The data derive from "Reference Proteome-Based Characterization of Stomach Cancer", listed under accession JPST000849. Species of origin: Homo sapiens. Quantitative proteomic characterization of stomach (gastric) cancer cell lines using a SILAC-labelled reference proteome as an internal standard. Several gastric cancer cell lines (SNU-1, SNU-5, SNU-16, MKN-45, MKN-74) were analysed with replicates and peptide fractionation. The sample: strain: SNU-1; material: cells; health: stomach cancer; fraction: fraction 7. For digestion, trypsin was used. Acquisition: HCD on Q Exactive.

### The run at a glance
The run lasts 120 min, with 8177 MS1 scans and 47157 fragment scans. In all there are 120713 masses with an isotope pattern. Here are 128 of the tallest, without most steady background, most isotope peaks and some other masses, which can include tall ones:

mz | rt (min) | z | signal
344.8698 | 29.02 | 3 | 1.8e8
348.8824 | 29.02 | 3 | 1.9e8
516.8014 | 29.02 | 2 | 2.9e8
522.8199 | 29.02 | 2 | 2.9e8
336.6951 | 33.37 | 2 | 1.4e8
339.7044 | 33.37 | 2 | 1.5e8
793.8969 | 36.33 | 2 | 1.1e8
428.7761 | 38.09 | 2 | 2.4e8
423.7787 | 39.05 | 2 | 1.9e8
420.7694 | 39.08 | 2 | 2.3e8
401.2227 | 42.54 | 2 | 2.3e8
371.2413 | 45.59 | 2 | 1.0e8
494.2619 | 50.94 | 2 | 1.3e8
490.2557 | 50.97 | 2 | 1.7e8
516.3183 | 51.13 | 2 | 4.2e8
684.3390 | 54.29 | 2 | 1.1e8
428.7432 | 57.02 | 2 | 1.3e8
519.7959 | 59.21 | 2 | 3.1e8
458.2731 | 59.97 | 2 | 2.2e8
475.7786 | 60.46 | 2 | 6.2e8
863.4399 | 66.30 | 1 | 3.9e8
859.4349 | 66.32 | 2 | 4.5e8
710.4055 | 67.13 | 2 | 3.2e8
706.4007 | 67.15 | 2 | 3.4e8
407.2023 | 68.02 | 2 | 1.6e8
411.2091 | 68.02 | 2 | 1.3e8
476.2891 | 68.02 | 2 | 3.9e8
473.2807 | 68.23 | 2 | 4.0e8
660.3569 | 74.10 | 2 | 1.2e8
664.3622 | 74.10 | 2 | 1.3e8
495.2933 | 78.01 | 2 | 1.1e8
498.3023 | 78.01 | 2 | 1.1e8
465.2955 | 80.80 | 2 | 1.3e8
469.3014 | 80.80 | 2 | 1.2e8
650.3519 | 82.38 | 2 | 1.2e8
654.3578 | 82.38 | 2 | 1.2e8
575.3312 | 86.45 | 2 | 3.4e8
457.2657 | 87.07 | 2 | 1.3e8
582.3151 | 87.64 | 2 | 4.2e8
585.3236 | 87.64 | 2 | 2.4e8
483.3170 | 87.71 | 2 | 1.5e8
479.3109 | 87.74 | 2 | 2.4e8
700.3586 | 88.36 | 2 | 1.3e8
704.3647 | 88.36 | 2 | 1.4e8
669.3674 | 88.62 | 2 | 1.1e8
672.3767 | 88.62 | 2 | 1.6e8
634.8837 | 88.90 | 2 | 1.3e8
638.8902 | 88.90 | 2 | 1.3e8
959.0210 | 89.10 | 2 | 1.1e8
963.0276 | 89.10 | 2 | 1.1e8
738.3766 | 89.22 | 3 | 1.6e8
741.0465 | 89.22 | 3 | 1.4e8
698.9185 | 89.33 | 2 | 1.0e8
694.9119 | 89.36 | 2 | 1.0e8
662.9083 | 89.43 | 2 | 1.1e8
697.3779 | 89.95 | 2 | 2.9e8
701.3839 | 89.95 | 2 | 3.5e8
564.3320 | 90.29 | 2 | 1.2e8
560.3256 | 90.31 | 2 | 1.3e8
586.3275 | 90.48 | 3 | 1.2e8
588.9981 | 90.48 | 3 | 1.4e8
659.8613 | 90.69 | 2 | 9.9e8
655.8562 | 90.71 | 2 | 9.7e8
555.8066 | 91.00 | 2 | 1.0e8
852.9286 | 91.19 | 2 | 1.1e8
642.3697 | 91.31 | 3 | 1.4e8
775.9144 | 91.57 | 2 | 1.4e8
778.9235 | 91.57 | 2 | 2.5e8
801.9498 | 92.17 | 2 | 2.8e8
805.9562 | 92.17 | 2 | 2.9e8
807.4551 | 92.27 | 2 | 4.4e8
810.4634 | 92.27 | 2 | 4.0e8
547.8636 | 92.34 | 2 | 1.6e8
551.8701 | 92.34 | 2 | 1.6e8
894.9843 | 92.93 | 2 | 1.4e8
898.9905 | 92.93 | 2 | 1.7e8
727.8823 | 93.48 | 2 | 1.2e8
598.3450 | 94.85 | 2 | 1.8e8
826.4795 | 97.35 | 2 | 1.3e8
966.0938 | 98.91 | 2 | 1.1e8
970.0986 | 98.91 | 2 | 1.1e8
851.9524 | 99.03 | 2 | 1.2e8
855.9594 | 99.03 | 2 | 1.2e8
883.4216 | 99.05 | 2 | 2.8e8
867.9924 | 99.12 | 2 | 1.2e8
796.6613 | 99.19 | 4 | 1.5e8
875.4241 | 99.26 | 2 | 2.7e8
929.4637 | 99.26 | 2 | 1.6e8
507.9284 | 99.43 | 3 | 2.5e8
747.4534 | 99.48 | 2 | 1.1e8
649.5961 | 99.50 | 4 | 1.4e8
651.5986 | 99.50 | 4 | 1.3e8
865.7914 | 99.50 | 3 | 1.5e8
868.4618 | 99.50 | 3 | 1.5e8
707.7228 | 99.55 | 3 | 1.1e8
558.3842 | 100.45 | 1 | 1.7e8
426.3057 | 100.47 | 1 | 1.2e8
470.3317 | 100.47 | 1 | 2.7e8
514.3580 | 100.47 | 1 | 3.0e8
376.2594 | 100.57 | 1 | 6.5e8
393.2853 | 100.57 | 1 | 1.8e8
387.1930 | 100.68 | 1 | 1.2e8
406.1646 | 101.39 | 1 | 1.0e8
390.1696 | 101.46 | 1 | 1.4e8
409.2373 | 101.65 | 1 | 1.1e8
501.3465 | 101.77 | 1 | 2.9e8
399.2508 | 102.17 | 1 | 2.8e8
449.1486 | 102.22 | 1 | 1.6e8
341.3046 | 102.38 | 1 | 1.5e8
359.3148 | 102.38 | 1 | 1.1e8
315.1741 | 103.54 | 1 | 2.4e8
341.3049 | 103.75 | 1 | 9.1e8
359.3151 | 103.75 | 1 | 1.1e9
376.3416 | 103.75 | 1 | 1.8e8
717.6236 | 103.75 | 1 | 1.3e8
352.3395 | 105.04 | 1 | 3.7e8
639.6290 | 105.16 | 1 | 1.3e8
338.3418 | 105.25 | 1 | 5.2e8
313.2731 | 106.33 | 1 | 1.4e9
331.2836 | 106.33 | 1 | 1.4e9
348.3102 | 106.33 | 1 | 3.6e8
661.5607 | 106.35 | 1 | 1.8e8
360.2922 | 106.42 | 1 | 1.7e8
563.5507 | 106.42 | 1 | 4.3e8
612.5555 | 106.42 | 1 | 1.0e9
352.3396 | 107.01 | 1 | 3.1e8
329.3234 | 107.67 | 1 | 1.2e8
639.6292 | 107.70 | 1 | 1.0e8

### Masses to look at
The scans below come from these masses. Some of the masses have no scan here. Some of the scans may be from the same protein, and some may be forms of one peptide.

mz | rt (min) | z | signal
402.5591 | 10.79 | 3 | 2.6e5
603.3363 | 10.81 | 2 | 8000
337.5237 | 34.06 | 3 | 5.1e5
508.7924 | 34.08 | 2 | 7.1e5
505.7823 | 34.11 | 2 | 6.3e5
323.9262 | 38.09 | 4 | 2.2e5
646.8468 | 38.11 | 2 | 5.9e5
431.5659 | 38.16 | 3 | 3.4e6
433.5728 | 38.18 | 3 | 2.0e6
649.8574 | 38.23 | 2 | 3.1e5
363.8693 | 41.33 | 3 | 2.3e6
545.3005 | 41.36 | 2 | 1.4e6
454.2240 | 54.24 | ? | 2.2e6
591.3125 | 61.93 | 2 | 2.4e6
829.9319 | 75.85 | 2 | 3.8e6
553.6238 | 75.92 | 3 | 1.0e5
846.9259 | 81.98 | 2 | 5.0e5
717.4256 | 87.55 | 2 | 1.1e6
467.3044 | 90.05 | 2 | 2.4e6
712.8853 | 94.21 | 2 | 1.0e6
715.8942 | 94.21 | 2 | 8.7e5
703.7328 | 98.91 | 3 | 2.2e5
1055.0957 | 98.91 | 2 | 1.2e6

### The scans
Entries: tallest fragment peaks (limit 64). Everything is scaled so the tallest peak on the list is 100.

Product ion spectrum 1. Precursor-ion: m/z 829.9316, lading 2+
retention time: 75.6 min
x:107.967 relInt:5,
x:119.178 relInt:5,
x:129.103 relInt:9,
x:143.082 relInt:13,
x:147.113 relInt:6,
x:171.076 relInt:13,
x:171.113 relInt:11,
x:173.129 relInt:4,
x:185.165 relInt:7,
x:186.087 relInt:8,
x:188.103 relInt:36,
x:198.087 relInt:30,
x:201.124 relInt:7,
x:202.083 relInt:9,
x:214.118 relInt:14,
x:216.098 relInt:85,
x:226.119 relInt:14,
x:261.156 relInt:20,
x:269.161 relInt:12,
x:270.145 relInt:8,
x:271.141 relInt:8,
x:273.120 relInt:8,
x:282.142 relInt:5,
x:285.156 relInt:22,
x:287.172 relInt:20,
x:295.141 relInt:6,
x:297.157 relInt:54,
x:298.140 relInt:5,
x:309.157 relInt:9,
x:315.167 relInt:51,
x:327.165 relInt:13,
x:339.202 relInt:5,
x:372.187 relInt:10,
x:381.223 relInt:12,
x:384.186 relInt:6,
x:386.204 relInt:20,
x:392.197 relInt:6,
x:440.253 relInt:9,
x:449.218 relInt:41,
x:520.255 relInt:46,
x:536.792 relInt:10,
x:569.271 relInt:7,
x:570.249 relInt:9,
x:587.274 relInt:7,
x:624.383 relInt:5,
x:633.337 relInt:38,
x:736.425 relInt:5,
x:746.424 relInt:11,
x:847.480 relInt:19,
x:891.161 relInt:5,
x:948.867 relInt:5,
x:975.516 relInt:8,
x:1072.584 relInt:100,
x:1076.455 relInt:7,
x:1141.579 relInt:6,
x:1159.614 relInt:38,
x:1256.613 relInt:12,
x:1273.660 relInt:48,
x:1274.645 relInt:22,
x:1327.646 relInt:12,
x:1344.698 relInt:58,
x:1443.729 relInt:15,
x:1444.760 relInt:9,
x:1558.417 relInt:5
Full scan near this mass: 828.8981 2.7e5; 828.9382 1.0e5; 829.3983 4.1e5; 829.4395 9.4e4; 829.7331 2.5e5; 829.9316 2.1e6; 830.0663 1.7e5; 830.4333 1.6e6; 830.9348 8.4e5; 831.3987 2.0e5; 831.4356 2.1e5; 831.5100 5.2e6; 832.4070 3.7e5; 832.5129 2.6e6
Putative peptide: NTVANSPQTLLAGMNK - 99%
Protein: ATP-binding cassette sub-family E member 1 (ABCE1, P61221)
Matched peaks:
- 1072.584: y_10
- 216.098: b_2
- 1344.698: y_13
- 297.157: b_3-H2O
- 315.167: b_3
- 1273.660: y_12
- 520.255: y_5
- 449.218: y_4
- 633.337: y_6
- 1159.614: y_11
- 188.103: a_2
- 198.087: b_2-H2O
- 285.156: internal VAN
- 287.172: a_3
- 386.204: b_4
- 261.156: y_2
- 226.119: internal PQ
- 327.165: internal PQT
- 746.424: y_7
- 171.113: internal VA
- 536.792: y_10^2
- 372.187: internal VANS
- 202.083: internal NS
- 129.103: y_1-H2O
- 570.249: b_6-NH3
- 440.253: internal PQTL
- 309.157: internal PQT-H2O
- 273.120: internal ANS
- 186.087: internal AN
- 569.271: b_6-H2O
- 201.124: internal TV
- 587.274: b_6
- 147.113: y_1
- 392.197: y_3
- 298.140: b_3-NH3
- 173.129: internal TV-CO

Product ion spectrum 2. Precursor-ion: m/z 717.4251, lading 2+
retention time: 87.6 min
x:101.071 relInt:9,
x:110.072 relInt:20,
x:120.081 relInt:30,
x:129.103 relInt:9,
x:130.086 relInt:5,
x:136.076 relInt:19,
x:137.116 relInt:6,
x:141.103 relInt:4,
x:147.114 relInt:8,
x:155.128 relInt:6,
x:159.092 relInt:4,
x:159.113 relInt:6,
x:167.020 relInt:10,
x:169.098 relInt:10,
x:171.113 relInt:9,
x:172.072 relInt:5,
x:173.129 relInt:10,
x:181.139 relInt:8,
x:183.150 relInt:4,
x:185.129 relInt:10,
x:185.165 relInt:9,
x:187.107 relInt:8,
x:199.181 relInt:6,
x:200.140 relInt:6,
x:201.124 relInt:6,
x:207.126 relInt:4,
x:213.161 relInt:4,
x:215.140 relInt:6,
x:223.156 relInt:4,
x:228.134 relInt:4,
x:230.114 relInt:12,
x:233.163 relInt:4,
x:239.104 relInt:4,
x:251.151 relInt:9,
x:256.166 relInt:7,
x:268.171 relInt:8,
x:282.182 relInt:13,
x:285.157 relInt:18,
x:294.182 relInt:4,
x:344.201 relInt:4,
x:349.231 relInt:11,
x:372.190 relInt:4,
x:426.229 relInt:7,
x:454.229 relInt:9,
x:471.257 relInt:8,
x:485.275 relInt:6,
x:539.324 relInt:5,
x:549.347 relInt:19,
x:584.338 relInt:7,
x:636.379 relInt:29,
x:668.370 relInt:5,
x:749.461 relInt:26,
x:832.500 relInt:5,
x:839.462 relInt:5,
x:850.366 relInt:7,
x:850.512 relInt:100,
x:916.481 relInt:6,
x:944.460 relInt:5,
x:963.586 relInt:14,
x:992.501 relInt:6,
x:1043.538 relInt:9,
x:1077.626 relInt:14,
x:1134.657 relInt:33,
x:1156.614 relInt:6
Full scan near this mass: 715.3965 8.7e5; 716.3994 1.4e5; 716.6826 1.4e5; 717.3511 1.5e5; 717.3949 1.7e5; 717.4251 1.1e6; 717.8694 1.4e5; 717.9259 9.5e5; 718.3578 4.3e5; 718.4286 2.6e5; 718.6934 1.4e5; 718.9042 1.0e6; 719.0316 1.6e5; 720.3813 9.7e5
Putative peptide: VSIGNITLSPAISR(+6.02) - 99%
Protein: F-BAR domain only protein 2 (FCHO2, Q0JRZ9)
Matched peaks:
- 850.512: y_8
- 1134.657: y_11
- 636.379: y_6
- 749.461: y_7
- 549.347: y_5
- 285.157: internal IGN
- 963.586: y_9
- 1077.626: y_10
- 282.182: b_3-H2O
- 169.098: b_2-H2O
- 185.129: internal AI
- 173.129: internal SI-CO
- 171.113: internal IG
- 454.229: b_5-NH3
- 187.107: b_2
- 268.171: y_2
- 181.139: y_1
- 471.257: b_5
- 584.338: b_6
- 201.124: internal SI
- 200.140: internal NI-CO
- 215.140: internal IT
- 159.113: a_2
- 832.500: y_8-H2O
- 539.324: y_10^2
- 668.370: b_7-NH3
- 172.072: internal GN
- 228.134: internal NI
- 372.190: internal SIGN

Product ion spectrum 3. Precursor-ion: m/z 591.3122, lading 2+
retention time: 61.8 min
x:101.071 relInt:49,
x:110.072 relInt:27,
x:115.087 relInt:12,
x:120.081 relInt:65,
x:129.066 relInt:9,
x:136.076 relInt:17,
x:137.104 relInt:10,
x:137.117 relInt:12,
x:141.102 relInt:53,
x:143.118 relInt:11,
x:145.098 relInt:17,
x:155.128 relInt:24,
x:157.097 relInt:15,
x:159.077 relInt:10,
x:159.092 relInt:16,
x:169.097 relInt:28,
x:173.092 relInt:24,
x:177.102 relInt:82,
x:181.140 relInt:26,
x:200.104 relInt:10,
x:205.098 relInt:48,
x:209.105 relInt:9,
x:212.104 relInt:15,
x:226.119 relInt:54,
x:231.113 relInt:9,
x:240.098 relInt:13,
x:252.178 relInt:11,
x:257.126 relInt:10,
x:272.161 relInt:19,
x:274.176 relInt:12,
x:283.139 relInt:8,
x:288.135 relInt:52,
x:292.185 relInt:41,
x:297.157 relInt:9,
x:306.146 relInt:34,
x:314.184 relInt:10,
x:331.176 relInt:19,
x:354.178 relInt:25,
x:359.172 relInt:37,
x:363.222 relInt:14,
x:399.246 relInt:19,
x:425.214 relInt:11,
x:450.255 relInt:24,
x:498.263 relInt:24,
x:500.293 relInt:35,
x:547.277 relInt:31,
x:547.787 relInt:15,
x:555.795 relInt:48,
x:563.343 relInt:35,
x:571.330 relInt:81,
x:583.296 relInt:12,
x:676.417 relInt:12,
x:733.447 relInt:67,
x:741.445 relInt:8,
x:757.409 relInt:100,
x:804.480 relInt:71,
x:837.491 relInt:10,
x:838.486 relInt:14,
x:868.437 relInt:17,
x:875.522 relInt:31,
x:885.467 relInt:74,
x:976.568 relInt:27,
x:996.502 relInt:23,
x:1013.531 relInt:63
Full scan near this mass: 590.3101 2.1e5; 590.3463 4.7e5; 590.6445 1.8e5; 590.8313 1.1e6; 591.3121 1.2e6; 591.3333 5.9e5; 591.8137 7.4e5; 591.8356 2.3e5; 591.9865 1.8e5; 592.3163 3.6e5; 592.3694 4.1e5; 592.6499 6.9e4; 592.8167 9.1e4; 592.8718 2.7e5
Putative peptide: APQQWATFAR(+6.02) - 99%
Protein: Large ribosomal subunit protein uL13m (MRPL13, Q9BYD1)
Matched peaks:
- 757.409: y_6
- 571.330: y_5
- 885.467: y_7
- 120.081: F immonium
- 1013.531: y_8
- 226.119: internal PQ
- 141.102: a_2
- 101.071: Q immonium
- 555.795: y_9^2
- 359.172: internal WAT
- 500.293: y_4
- 547.277: y_9-NH3^2
- 169.097: b_2
- 181.140: y_1
- 354.178: internal PQQ
- 173.092: internal AT
- 498.263: y_8-H2O^2
- 996.502: y_8-NH3
- 399.246: y_3
- 145.098: internal AT-CO
- 868.437: y_7-NH3
- 159.092: W immonium
- 252.178: y_2
- 425.214: b_4
- 257.126: internal QQ
- 297.157: b_3

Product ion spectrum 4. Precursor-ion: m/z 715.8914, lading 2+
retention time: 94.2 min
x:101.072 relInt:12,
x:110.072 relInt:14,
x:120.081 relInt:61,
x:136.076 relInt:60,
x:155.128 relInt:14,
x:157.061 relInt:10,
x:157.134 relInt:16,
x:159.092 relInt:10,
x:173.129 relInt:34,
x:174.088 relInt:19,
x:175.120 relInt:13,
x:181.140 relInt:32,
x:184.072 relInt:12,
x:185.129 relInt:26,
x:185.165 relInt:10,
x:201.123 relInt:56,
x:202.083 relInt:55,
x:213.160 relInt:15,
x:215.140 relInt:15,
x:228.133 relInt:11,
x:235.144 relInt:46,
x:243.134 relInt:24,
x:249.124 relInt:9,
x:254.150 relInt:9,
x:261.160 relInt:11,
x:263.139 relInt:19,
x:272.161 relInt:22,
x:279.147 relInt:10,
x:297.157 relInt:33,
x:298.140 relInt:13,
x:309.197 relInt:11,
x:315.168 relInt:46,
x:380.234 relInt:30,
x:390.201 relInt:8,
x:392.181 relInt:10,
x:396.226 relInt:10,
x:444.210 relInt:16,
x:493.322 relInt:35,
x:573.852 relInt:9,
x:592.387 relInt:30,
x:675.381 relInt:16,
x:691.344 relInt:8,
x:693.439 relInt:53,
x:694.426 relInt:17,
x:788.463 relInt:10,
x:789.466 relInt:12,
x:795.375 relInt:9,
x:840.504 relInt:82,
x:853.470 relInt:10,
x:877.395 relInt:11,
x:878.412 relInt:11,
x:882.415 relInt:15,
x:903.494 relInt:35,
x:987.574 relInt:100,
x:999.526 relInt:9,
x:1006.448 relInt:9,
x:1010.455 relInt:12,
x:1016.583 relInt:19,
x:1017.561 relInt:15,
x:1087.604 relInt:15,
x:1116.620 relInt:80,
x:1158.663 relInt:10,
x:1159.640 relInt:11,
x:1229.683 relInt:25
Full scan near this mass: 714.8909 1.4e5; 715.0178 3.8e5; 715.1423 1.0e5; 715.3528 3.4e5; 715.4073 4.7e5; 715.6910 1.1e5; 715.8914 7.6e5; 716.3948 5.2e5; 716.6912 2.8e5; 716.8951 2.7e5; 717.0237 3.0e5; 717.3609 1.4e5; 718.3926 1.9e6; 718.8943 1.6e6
Putative peptide: NSLEFFTVLAQR(+6.02) - 99%
Protein: Guanine nucleotide-binding protein-like 3 (GNL3, Q9BVP2)
Matched peaks:
- 987.574: y_8
- 840.504: y_7
- 1116.620: y_9
- 120.081: F immonium
- 201.123: internal SL
- 202.083: b_2
- 693.439: y_6
- 315.168: b_3
- 493.322: y_4
- 173.129: internal SL-CO
- 297.157: b_3-H2O
- 181.140: y_1
- 592.387: y_5
- 380.234: y_3
- 185.129: internal LA
- 1229.683: y_10
- 243.134: internal LE
- 174.088: a_2
- 157.134: internal LA-CO
- 444.210: b_4
- 215.140: internal LE-CO
- 213.160: internal VL
- 298.140: b_3-NH3
- 101.072: Q immonium
- 184.072: b_2-H2O
- 309.197: y_2
- 185.165: internal VL-CO
- 249.124: internal FT
- 390.201: internal LEF

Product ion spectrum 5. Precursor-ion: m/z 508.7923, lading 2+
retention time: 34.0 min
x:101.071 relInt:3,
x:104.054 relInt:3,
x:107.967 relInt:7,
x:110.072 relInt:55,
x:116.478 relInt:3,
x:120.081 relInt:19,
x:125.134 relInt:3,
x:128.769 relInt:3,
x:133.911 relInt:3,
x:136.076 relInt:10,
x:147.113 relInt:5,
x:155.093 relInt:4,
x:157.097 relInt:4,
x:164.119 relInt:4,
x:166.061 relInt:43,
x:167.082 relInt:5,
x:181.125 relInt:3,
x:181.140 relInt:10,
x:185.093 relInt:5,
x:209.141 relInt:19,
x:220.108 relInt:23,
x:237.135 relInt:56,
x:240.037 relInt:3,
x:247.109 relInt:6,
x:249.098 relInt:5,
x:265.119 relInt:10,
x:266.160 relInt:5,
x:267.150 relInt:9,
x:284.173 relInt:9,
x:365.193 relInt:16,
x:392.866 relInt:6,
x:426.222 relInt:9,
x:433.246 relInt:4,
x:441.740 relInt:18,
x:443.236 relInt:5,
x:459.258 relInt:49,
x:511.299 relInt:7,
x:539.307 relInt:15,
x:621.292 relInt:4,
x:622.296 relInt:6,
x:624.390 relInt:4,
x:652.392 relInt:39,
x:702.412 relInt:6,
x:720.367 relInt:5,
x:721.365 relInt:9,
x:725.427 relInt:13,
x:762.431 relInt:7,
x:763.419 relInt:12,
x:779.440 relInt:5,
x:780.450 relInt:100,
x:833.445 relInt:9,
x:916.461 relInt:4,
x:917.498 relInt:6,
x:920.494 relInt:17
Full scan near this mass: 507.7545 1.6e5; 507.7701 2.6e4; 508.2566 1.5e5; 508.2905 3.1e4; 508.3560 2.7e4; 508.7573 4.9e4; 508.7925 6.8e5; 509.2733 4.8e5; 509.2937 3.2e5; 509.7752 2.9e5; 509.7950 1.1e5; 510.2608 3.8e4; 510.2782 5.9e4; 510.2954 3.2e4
Putative peptide: VHQILNMR(+6.02) - 99%
Protein: Beta-catenin-like protein 1 (CTNNBL1, Q8WYA6)
Matched peaks:
- 780.450: y_6
- 237.135: b_2
- 110.072: H immonium
- 459.258: y_7^2
- 652.392: y_5
- 209.141: a_2
- 365.193: b_3
- 539.307: y_4
- 763.419: y_6-NH3
- 181.140: y_1
- 426.222: y_3
- 101.071: Q immonium
- 104.054: M immonium

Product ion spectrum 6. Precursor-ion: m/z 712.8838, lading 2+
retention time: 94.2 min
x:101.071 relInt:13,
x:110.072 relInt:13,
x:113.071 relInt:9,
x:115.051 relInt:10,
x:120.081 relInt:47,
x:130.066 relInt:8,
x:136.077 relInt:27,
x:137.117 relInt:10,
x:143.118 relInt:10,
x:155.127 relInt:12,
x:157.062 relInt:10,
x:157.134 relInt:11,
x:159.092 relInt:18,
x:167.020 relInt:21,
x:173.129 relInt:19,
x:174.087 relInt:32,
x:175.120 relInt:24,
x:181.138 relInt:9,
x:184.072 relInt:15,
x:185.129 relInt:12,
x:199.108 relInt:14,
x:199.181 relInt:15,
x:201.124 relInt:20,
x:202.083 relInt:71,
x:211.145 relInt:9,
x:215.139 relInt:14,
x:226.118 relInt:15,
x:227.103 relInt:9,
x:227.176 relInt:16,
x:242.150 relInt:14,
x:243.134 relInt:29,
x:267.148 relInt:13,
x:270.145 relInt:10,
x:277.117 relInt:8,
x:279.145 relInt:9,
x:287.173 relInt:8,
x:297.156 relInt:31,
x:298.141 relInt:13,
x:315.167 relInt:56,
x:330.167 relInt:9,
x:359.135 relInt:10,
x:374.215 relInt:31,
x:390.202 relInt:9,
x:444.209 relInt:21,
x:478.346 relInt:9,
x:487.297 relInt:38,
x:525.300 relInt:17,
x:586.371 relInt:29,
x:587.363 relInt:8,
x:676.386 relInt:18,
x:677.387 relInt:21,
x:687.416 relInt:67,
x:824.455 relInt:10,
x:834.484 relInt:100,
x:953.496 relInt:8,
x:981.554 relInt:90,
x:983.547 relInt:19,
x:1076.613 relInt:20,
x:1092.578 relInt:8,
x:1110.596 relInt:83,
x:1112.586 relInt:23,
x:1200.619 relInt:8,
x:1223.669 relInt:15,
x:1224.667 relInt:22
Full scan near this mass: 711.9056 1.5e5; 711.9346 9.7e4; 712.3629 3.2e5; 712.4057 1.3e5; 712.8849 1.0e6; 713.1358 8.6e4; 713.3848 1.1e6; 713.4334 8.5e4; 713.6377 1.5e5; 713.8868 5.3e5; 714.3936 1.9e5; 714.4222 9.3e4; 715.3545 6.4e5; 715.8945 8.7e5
Relative to scan 4, this peptide measures about 6.02 Da lighter. Recurring here: that scan's b_2, b_3 and b_4. Moved by the same mass: that scan's y_1 to 175.120, y_3 to 374.215, y_4 to 487.297, y_5 to 586.371, y_6 to 687.416.
Putative peptide: NSLEFFTVLAQR - 99%
Protein: Guanine nucleotide-binding protein-like 3 (GNL3, Q9BVP2)
Matched peaks:
- 834.484: y_7
- 981.554: y_8
- 1110.596: y_9
- 202.083: b_2
- 687.416: y_6
- 315.167: b_3
- 120.081: F immonium
- 487.297: y_4
- 174.087: a_2
- 297.156: b_3-H2O
- 374.215: y_3
- 586.371: y_5
- 243.134: internal LE
- 175.120: y_1
- 444.209: b_4
- 201.124: internal SL
- 173.129: internal SL-CO
- 184.072: b_2-H2O
- 215.139: internal LE-CO
- 298.141: b_3-NH3
- 101.071: Q immonium
- 185.129: internal LA
- 157.134: internal LA-CO
- 330.167: internal SLE
- 390.202: internal LEF
- 277.117: internal EF
- 287.173: a_3
- 1092.578: y_9-H2O

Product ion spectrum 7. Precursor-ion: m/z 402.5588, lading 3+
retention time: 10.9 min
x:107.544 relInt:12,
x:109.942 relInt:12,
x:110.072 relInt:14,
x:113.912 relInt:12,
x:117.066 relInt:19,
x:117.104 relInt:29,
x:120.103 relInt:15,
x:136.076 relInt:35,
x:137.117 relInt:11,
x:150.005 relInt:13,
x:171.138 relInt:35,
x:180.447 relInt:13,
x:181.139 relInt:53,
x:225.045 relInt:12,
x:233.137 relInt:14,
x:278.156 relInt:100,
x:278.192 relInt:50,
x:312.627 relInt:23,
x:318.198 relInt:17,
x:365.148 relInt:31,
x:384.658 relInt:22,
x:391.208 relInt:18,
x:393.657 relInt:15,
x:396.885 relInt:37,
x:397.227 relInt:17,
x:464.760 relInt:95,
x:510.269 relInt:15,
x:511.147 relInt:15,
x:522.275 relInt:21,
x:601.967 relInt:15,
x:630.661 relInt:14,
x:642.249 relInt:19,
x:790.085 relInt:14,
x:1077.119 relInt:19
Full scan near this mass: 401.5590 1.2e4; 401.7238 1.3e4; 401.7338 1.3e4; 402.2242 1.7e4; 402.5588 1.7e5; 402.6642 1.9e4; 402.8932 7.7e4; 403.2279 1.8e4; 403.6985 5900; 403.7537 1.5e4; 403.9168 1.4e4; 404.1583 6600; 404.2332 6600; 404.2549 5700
Putative peptide: R(+6.02)DPNNYR(+6.02)PR(+6.02) - 95%
Protein: ATP-binding cassette sub-family E member 1 (ABCE1, P61221)
Matched peaks:
- 278.156: b_2
- 464.760: y_7^2
- 181.139: y_1
- 278.192: y_2
- 396.885: parent-NH3^3
- 136.076: Y immonium
- 522.275: y_8^2

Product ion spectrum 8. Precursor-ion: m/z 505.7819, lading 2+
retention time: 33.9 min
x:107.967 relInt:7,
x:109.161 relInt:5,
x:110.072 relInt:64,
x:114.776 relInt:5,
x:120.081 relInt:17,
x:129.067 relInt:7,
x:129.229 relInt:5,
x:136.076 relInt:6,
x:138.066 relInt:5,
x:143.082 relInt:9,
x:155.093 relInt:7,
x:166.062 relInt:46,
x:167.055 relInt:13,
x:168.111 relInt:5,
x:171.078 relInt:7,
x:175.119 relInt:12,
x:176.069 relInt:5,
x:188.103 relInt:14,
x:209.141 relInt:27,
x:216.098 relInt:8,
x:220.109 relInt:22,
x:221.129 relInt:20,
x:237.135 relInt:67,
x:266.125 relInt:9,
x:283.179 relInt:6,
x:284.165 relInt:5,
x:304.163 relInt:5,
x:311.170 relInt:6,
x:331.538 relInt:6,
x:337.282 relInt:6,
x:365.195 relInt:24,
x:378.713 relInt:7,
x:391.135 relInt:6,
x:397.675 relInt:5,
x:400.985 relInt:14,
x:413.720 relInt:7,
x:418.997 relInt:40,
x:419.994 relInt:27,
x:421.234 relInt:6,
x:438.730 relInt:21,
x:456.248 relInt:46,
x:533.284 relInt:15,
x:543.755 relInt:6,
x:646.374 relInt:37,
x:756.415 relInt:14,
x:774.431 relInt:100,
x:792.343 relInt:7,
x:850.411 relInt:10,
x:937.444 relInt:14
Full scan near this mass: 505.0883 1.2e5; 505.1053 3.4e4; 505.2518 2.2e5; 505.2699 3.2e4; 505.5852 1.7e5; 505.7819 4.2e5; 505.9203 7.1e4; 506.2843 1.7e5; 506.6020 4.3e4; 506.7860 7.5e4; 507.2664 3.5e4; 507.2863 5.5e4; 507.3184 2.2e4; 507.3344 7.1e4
Against scan 5, this peptide measures about 6.02 Da lighter. Recurring here: scan 5's b_2 and b_3. Moved by the same mass, divided by the ion's charge: scan 5's y_1 to 175.119, y_4 to 533.284, y_5 to 646.374, y_6 to 774.431, y_7^2 to 456.248.
Putative peptide: VHQILNMR - 98%
Protein: Beta-catenin-like protein 1 (CTNNBL1, Q8WYA6)
Matched peaks:
- 774.431: y_6
- 237.135: b_2
- 110.072: H immonium
- 456.248: y_7^2
- 646.374: y_5
- 209.141: a_2
- 365.195: b_3
- 533.284: y_4
- 175.119: y_1
- 266.125: internal HQ

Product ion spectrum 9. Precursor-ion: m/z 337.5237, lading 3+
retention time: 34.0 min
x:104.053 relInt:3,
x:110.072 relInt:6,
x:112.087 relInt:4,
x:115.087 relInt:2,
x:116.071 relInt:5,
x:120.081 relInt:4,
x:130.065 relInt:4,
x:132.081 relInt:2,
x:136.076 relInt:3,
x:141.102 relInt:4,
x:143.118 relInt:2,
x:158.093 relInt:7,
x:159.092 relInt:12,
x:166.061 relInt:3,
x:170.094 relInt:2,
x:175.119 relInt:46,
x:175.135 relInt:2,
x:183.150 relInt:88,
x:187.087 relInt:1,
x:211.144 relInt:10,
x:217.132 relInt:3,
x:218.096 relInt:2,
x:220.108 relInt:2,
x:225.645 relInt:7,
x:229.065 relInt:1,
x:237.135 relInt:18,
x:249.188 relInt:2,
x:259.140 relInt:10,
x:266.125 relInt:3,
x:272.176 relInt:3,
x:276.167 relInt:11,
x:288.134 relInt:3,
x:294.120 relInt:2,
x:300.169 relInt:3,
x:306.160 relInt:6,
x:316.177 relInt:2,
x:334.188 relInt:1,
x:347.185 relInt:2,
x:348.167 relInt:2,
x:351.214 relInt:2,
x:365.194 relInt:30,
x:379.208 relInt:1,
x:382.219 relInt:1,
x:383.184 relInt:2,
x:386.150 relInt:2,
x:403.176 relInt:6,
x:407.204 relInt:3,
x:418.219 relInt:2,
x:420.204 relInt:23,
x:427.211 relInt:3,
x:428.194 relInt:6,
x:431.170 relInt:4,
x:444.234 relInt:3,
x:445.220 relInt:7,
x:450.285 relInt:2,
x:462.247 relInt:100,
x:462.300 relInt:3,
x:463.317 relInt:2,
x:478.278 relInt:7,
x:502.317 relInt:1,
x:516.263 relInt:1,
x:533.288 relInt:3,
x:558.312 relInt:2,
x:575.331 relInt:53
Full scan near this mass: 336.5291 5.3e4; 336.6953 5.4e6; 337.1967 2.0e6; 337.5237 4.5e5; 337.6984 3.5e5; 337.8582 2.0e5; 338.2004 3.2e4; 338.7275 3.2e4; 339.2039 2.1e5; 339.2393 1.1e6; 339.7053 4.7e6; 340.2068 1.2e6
Same neutral mass as scan 8, at another charge and at about the same time. The peaks in common include that scan's b_2, b_3, y_1 and y_4.
Putative peptide: VHQILNMR - 99%
Protein: Beta-catenin-like protein 1 (CTNNBL1, Q8WYA6)
Matched peaks:
- 175.119: y_1
- 365.194: b_3
- 420.204: y_3
- 237.135: b_2
- 158.093: y_1-NH3
- 478.278: b_4
- 403.176: y_3-NH3
- 110.072: H immonium
- 306.160: y_2
- 112.087: R-NH3 immonium
- 533.288: y_4
- 104.053: M immonium
- 348.167: b_3-NH3
- 347.185: b_3-H2O
- 450.285: a_4
- 379.208: y_6-NH3^2
- 516.263: y_4-NH3

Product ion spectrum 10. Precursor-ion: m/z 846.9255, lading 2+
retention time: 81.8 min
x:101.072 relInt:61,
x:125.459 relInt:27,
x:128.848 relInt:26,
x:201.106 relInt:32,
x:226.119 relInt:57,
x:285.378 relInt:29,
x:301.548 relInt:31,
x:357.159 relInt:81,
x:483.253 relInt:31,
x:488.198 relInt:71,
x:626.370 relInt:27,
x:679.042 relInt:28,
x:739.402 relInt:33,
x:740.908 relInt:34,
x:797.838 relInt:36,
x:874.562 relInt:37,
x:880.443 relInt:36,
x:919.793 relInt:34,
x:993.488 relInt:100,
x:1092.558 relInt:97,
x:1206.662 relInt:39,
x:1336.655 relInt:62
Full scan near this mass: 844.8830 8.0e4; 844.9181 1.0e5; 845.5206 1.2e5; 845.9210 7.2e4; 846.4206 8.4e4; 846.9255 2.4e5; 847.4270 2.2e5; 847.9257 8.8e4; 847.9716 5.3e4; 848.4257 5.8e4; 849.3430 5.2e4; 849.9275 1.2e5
Putative peptide: MPQMIVNWQQQQR(+6.02) - 70% or other - 30%
Protein: Large ribosomal subunit protein mL64 (GADD45GIP1, Q8TAE8), if the peptide is right
Matched peaks:
- 993.488: y_7
- 1092.558: y_8
- 357.159: b_3
- 488.198: b_4
- 101.072: Q immonium
- 201.106: a_2

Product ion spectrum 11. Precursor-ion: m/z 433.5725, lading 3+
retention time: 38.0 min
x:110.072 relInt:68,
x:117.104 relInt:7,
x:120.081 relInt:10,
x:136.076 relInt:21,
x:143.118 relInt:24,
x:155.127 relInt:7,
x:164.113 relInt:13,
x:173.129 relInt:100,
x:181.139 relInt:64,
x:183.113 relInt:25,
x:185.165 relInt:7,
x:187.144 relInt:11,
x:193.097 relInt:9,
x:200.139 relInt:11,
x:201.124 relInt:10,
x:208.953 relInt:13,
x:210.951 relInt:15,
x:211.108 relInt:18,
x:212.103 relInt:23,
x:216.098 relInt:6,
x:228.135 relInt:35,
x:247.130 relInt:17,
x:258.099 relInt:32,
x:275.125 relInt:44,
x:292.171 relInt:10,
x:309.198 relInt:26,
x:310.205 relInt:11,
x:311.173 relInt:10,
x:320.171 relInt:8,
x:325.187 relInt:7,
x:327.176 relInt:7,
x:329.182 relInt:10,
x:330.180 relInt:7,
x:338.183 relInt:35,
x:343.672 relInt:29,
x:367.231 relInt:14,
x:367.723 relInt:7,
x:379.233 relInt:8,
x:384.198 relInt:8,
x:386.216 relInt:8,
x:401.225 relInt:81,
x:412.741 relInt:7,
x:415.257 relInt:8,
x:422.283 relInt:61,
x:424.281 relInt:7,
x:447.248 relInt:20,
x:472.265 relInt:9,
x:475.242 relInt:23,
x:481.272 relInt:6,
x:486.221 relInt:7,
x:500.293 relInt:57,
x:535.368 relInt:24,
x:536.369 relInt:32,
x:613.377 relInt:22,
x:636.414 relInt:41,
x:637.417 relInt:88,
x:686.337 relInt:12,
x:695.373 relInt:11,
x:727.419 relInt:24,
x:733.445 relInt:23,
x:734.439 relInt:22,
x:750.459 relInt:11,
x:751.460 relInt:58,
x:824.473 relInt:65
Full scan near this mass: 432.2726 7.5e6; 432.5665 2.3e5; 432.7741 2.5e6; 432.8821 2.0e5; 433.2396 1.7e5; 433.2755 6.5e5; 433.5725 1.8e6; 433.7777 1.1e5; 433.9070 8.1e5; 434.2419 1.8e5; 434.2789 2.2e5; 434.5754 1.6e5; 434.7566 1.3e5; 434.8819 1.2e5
Putative peptide: SLHHPNIVGYR(+6.02) - 99%
Protein: Lymphokine-activated killer T-cell-originated protein kinase (PBK, Q96KB5)
Matched peaks:
- 173.129: a_2
- 401.225: y_3
- 110.072: H immonium
- 824.473: y_7
- 181.139: y_1
- 500.293: y_4
- 275.125: internal HH
- 228.135: internal NI
- 338.183: b_3
- 343.672: b_6^2
- 183.113: b_2-H2O
- 727.419: y_6
- 212.103: internal PN
- 475.242: b_4
- 613.377: y_5
- 136.076: Y immonium
- 447.248: a_4
- 247.130: internal HH-CO
- 164.113: y_1-NH3
- 686.337: b_6
- 200.139: internal NI-CO
- 201.124: b_2
- 320.171: b_3-H2O
- 384.198: y_3-NH3
- 325.187: internal PNI
- 412.741: y_7^2
- 486.221: internal HHPN
- 327.176: y_2-NH3
- 481.272: y_8^2

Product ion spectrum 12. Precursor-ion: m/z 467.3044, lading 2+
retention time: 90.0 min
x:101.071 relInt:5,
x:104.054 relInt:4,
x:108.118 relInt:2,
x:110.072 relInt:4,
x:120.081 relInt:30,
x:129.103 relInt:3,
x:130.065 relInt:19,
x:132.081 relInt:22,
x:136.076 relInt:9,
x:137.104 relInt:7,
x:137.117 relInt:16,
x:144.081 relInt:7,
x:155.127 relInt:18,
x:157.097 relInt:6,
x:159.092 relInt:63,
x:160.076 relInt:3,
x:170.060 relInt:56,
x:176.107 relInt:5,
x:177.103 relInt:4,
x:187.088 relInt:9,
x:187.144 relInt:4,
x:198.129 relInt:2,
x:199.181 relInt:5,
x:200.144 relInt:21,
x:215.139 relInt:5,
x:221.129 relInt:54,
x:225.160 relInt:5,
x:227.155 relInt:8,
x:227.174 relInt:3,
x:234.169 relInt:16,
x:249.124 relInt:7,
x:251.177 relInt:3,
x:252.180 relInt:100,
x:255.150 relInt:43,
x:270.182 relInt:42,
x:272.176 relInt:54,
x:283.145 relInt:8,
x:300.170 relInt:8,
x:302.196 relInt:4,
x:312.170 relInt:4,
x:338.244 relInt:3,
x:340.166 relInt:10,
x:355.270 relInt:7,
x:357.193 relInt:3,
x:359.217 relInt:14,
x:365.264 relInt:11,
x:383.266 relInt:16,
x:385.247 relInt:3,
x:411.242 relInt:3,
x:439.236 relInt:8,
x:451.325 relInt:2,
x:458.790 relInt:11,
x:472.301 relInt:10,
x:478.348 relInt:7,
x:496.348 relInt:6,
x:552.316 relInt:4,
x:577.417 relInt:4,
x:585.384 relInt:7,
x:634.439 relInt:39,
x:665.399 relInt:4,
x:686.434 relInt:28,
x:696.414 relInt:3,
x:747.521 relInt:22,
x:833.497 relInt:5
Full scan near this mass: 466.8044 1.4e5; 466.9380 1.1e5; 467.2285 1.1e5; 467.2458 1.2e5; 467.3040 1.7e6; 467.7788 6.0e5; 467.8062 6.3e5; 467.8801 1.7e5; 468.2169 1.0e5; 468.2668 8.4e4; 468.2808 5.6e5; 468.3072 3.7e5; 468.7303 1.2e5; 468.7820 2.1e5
Putative peptide: WLGVLLPK(+8.01) - 99%
Protein: Beta-galactosidase (GLB1, P16278)
Matched peaks:
- 252.180: y_2
- 159.092: W immonium
- 272.176: a_2
- 270.182: internal LGV
- 634.439: y_6
- 747.521: y_7
- 155.127: y_1
- 383.266: internal LGVL
- 234.169: y_2-H2O
- 137.117: y_1-H2O
- 365.264: y_3
- 458.790: parent-NH3^2
- 300.170: b_2
- 478.348: y_4
- 577.417: y_5
- 357.193: b_3

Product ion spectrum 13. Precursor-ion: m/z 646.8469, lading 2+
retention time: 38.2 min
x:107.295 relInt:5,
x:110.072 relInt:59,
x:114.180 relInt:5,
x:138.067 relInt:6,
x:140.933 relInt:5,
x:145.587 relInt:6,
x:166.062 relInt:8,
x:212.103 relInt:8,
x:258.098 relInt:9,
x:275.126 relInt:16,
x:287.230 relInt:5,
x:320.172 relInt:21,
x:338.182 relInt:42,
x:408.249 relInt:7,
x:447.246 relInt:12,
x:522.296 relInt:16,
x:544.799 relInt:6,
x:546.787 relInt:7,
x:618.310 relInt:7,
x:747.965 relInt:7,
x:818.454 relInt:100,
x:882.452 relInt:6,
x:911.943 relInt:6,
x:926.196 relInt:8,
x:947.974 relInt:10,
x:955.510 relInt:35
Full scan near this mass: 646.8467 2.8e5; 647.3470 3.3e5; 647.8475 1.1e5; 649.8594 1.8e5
Putative peptide: SLHHPNIVGYR - 90%
Protein: Lymphokine-activated killer T-cell-originated protein kinase (PBK, Q96KB5)
Matched peaks:
- 818.454: y_7
- 110.072: H immonium
- 338.182: b_3
- 955.510: b_9
- 320.172: b_3-H2O
- 275.126: internal HH
- 212.103: internal PN
- 546.787: y_9^2

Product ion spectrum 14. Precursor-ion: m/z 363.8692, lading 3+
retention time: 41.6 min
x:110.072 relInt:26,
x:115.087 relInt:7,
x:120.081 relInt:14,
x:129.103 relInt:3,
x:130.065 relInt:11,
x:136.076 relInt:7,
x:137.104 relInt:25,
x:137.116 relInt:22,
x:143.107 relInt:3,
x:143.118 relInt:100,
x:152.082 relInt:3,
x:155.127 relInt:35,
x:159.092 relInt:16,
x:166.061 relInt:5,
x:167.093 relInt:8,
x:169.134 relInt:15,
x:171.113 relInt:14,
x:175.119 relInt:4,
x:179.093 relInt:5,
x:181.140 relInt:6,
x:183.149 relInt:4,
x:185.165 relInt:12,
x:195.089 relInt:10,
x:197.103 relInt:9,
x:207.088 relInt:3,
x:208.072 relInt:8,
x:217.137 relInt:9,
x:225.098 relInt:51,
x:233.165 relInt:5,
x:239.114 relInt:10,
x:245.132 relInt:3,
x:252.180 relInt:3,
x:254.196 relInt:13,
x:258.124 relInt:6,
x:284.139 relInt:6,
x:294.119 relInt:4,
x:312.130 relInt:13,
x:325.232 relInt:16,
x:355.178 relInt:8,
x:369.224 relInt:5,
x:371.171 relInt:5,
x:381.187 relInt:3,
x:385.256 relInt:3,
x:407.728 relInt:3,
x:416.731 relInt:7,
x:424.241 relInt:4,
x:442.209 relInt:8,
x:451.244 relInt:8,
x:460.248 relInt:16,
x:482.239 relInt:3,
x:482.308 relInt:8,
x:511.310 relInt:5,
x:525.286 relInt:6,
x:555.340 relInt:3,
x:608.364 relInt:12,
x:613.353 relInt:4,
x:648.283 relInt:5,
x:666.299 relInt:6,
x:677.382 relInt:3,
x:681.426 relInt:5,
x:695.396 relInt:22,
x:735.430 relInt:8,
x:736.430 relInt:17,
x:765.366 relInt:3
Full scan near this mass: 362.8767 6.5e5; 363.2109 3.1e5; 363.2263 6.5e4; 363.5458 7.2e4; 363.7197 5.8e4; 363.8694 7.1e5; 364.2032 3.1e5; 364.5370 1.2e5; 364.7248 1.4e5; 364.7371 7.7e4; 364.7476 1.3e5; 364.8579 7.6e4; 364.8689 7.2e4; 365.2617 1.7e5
Putative peptide: GLSHSPWAVK(+8.01) - 99%
Protein: Lymphokine-activated killer T-cell-originated protein kinase (PBK, Q96KB5)
Matched peaks:
- 143.118: a_2
- 225.098: internal SH
- 155.127: y_1
- 110.072: H immonium
- 695.396: y_6
- 137.116: y_1-H2O
- 460.248: y_8^2
- 325.232: y_3
- 159.092: W immonium
- 171.113: b_2
- 254.196: y_2
- 312.130: internal SHS
- 608.364: y_5
- 197.103: internal SH-CO
- 355.178: internal PWA
- 451.244: y_8-H2O^2
- 442.209: internal SPWA
- 416.731: y_7^2
- 258.124: internal WA
- 284.139: internal PW
- 371.171: internal SPW
- 511.310: y_4
- 294.119: internal SHS-H2O
- 677.382: y_6-H2O
- 207.088: internal SH-H2O
- 482.239: b_5
- 407.728: y_7-H2O^2
- 765.366: b_7

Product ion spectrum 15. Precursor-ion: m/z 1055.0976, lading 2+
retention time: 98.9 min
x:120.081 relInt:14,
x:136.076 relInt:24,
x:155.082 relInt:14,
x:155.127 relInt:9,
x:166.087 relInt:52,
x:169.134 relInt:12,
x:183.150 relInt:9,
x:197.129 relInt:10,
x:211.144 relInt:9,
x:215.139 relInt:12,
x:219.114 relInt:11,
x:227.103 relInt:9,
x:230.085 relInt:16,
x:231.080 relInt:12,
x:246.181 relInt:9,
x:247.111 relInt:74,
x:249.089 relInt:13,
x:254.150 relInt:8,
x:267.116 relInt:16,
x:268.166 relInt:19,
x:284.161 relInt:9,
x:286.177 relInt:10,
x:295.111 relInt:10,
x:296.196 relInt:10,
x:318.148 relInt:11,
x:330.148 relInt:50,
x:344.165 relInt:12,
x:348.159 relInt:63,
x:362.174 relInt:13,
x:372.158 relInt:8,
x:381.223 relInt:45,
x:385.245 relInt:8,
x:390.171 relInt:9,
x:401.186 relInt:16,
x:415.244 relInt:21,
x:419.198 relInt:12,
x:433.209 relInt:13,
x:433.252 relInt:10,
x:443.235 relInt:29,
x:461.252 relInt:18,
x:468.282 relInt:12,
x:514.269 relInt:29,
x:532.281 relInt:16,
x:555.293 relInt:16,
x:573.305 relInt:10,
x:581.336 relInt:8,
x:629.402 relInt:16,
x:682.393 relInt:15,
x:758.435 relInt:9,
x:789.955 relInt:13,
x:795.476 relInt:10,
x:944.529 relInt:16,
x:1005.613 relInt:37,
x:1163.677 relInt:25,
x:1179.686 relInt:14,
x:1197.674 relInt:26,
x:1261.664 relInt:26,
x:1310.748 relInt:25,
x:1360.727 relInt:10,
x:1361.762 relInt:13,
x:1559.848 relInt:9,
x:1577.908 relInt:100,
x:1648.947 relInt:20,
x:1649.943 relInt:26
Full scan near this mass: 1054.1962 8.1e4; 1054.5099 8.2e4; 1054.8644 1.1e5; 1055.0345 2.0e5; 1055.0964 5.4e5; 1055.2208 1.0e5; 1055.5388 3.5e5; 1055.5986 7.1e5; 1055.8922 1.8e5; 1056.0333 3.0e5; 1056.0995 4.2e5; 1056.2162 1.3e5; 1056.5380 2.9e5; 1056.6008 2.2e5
Putative peptide: VM(+15.99)TIAPGLFGTPLLTSLPEK(+8.01) - 99%
Protein: 3-hydroxyacyl-CoA dehydrogenase type-2 (HSD17B10, Q99714)
Matched peaks:
- 1577.908: y_15
- 247.111: b_2
- 348.159: b_3
- 330.148: b_3-H2O
- 381.223: y_3
- 1005.613: y_9
- 514.269: b_5-H2O
- 443.235: b_4-H2O
- 1649.943: y_16+i
- 1163.677: y_11
- 1310.748: y_12
- 1648.947: y_16
- 268.166: internal PGL
- 532.281: b_5
- 682.393: y_6
- 155.082: internal PG
- 120.081: F immonium
- 433.209: internal M(+15.99)TIA
- 362.174: internal M(+15.99)TI
- 249.089: internal M(+15.99)T
- 215.139: internal TI
- 231.080: internal M(+15.99)T-H2O
- 344.165: internal M(+15.99)TI-H2O
- 468.282: b_5-CH4SO
- 219.114: a_2
- 197.129: internal TI-H2O
- 795.476: y_7
- 286.177: internal TIA
- 573.305: internal PGLFGT
- 183.150: internal PL-CO
- 155.127: y_1
- 227.103: internal PE
- 284.161: b_3-CH4SO
- 211.144: internal PL
- 581.336: y_5

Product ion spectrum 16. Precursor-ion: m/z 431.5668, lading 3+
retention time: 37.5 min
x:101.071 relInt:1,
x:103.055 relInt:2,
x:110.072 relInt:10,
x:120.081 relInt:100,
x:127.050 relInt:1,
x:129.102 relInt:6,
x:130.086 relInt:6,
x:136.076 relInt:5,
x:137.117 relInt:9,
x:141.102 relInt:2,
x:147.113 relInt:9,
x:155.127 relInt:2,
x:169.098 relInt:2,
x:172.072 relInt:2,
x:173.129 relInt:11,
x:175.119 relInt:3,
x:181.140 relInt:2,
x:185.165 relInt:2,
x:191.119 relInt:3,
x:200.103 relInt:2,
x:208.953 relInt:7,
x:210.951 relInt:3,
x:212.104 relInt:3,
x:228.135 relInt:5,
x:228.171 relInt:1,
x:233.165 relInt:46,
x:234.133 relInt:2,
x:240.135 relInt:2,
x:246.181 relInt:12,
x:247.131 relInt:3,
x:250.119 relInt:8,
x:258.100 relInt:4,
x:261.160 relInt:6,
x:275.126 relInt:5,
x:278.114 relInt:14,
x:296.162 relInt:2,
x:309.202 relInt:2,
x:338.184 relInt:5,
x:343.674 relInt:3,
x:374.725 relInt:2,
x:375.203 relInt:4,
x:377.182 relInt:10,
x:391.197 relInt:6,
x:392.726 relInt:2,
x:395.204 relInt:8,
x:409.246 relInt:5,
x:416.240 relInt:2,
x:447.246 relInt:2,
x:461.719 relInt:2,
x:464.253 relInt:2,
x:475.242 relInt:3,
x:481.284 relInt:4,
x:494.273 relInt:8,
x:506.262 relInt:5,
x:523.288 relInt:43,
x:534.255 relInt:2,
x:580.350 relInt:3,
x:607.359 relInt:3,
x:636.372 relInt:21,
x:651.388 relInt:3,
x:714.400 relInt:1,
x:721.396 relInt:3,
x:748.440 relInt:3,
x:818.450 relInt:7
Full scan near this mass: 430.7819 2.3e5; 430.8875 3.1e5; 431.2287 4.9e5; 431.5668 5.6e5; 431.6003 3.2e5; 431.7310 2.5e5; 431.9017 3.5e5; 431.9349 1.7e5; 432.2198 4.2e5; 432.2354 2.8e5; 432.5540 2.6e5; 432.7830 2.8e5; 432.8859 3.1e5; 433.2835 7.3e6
Compared with scan 11, this peptide measures about 6.02 Da lighter. Shared peaks include scan 11's b_3, b_4 and b_6^2. Moved by the same mass: that scan's y_1 to 175.119, y_3 to 395.204, y_4 to 494.273, y_5 to 607.359, y_6 to 721.396.
Putative peptide: SLHHPNIVGYR - 99%
Protein: Lymphokine-activated killer T-cell-originated protein kinase (PBK, Q96KB5)
Matched peaks:
- 173.129: a_2
- 110.072: H immonium
- 395.204: y_3
- 494.273: y_4
- 818.450: y_7
- 136.076: Y immonium
- 338.184: b_3
- 607.359: y_5
- 175.119: y_1
- 343.674: b_6^2
- 475.242: b_4
- 721.396: y_6
- 447.246: a_4

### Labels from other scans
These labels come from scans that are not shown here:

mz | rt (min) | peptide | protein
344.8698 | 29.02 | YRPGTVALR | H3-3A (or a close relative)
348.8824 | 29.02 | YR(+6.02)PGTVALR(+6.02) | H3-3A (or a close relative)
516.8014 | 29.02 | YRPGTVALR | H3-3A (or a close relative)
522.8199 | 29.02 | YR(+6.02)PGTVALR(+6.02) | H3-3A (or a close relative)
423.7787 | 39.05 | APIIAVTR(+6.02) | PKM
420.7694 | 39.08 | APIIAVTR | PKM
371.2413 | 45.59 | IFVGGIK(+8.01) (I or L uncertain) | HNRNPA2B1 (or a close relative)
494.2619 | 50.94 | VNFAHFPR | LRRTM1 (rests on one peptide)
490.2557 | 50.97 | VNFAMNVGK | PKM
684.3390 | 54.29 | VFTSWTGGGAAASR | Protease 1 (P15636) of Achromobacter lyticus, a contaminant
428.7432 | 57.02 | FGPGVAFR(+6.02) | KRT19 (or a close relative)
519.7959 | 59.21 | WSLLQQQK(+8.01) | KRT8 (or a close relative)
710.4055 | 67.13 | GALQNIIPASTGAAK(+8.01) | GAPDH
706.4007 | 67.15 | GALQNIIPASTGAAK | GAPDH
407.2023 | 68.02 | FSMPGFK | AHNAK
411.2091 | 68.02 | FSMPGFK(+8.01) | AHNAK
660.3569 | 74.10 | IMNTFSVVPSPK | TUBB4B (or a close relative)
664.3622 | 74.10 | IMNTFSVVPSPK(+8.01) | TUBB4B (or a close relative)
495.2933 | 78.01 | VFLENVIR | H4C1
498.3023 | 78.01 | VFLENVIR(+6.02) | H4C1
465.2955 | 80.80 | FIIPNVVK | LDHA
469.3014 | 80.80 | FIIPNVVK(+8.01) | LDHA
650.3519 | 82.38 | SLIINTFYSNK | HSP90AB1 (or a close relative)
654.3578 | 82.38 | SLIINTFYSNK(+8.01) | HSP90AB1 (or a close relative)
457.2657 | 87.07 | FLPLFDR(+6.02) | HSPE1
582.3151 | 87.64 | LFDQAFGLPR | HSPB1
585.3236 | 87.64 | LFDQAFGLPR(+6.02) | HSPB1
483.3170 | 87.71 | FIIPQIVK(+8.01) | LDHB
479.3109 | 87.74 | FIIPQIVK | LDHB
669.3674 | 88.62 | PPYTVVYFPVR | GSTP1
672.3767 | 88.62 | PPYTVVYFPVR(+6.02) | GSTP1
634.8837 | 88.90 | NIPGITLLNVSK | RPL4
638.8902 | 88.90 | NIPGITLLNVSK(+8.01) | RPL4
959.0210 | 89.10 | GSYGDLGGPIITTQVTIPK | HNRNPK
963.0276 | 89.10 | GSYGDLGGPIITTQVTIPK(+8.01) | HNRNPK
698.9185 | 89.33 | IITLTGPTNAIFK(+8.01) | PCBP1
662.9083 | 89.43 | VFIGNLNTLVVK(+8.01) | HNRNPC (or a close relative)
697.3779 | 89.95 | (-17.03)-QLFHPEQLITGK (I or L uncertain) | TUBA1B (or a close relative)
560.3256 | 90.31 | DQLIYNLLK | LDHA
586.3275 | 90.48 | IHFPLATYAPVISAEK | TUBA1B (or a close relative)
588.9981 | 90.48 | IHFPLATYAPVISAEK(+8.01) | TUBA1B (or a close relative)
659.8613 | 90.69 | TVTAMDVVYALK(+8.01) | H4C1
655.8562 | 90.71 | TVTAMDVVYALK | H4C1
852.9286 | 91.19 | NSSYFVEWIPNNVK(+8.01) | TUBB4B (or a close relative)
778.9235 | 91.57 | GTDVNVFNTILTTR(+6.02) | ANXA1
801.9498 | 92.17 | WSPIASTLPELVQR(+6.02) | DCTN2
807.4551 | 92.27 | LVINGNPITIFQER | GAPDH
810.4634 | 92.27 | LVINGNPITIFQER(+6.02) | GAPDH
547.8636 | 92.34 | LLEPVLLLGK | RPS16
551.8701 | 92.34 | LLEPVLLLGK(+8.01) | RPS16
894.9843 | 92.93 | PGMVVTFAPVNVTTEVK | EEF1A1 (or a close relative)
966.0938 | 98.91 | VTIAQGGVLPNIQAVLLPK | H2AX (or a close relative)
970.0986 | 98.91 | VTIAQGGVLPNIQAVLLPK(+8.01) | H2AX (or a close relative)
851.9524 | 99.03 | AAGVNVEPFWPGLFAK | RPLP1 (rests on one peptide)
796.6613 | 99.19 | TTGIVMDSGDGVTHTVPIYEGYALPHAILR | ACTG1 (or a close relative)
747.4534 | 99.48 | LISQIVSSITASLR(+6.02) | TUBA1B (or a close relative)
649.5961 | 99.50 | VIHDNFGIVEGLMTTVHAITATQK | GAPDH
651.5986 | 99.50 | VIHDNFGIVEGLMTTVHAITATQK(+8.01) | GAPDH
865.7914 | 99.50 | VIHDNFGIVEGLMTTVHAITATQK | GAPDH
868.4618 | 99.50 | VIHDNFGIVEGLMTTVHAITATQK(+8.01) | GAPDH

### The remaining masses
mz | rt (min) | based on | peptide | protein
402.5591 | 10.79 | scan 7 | R(+6.02)DPNNYR(+6.02)PR(+6.02) | ABCE1
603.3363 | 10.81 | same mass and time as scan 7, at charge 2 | R(+6.02)DPNNYR(+6.02)PR(+6.02) | ABCE1
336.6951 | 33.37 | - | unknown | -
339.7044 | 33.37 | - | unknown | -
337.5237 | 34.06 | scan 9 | VHQILNMR | CTNNBL1
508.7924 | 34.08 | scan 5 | VHQILNMR(+6.02) | CTNNBL1
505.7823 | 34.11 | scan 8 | VHQILNMR | CTNNBL1
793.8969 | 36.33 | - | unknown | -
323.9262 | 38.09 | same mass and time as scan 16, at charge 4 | SLHHPNIVGYR | PBK
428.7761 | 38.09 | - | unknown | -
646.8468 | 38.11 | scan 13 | SLHHPNIVGYR | PBK
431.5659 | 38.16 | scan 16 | SLHHPNIVGYR | PBK
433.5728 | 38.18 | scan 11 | SLHHPNIVGYR(+6.02) | PBK
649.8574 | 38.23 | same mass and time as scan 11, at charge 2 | SLHHPNIVGYR(+6.02) | PBK
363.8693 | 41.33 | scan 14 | GLSHSPWAVK(+8.01) | PBK
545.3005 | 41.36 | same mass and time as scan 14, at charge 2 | GLSHSPWAVK(+8.01) | PBK
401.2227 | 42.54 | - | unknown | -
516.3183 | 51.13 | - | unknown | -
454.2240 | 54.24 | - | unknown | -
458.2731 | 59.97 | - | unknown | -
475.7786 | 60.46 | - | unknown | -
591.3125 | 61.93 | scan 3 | APQQWATFAR(+6.02) | MRPL13
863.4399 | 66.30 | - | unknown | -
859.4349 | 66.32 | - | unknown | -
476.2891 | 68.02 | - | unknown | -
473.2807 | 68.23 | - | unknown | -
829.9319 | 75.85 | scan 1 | NTVANSPQTLLAGMNK | ABCE1
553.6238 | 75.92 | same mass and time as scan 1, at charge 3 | NTVANSPQTLLAGMNK | ABCE1
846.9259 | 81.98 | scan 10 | MPQMIVNWQQQQR(+6.02) (uncertain) | GADD45GIP1, if the peptide is right
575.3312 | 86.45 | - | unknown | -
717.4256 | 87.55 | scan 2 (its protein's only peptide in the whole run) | VSIGNITLSPAISR(+6.02) | FCHO2 (rests on one peptide)
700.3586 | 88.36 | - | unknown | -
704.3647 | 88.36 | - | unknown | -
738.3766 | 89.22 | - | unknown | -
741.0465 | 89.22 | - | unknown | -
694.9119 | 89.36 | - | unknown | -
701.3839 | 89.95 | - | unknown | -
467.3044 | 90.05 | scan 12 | WLGVLLPK(+8.01) | GLB1
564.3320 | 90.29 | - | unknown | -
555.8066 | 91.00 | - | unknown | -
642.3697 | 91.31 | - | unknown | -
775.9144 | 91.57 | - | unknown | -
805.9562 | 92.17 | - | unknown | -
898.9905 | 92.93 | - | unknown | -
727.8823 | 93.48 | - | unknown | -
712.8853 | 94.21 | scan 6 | NSLEFFTVLAQR | GNL3
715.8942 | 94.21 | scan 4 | NSLEFFTVLAQR(+6.02) | GNL3
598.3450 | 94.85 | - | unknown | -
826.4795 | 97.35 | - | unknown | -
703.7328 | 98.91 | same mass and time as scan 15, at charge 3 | VM(+15.99)TIAPGLFGTPLLTSLPEK(+8.01) | HSD17B10
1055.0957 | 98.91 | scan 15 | VM(+15.99)TIAPGLFGTPLLTSLPEK(+8.01) | HSD17B10
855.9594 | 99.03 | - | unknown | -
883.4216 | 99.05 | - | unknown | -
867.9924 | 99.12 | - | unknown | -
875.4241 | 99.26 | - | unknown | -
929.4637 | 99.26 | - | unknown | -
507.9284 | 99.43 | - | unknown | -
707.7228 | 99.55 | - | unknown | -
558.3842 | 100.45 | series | likely a PEG-type polymer or detergent, one of a series with steps of C2H4O | -
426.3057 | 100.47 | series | likely a PEG-type polymer or detergent, one of a series with steps of C2H4O | -
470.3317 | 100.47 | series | likely a PEG-type polymer or detergent, one of a series with steps of C2H4O | -
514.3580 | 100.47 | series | likely a PEG-type polymer or detergent, one of a series with steps of C2H4O | -
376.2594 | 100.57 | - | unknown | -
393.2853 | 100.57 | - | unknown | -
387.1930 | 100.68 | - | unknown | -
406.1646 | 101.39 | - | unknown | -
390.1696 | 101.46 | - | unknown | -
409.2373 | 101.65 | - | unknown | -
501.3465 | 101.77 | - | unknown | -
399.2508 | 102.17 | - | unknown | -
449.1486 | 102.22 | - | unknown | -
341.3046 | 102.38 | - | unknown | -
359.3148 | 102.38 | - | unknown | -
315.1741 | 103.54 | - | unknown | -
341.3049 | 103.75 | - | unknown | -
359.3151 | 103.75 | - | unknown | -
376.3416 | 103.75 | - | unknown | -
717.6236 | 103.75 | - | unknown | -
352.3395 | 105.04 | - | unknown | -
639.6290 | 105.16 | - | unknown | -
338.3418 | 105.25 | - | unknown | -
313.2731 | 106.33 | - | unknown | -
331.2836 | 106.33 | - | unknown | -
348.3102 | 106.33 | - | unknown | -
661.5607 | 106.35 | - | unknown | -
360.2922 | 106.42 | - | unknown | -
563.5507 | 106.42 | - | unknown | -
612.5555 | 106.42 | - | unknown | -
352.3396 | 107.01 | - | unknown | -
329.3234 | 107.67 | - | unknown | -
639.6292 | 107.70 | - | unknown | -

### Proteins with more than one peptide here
- Scans 1 and 7: 2 peptides of ATP-binding cassette sub-family E member 1 (ABCE1, P61221). These scans cover residues 542-557 and 568-576 of its 599 residues.
- Scans 11, 13, 14 and 16: 2 peptides of Lymphokine-activated killer T-cell-originated protein kinase (PBK, Q96KB5). These scans cover residues 55-64 and 91-101 of its 322 residues.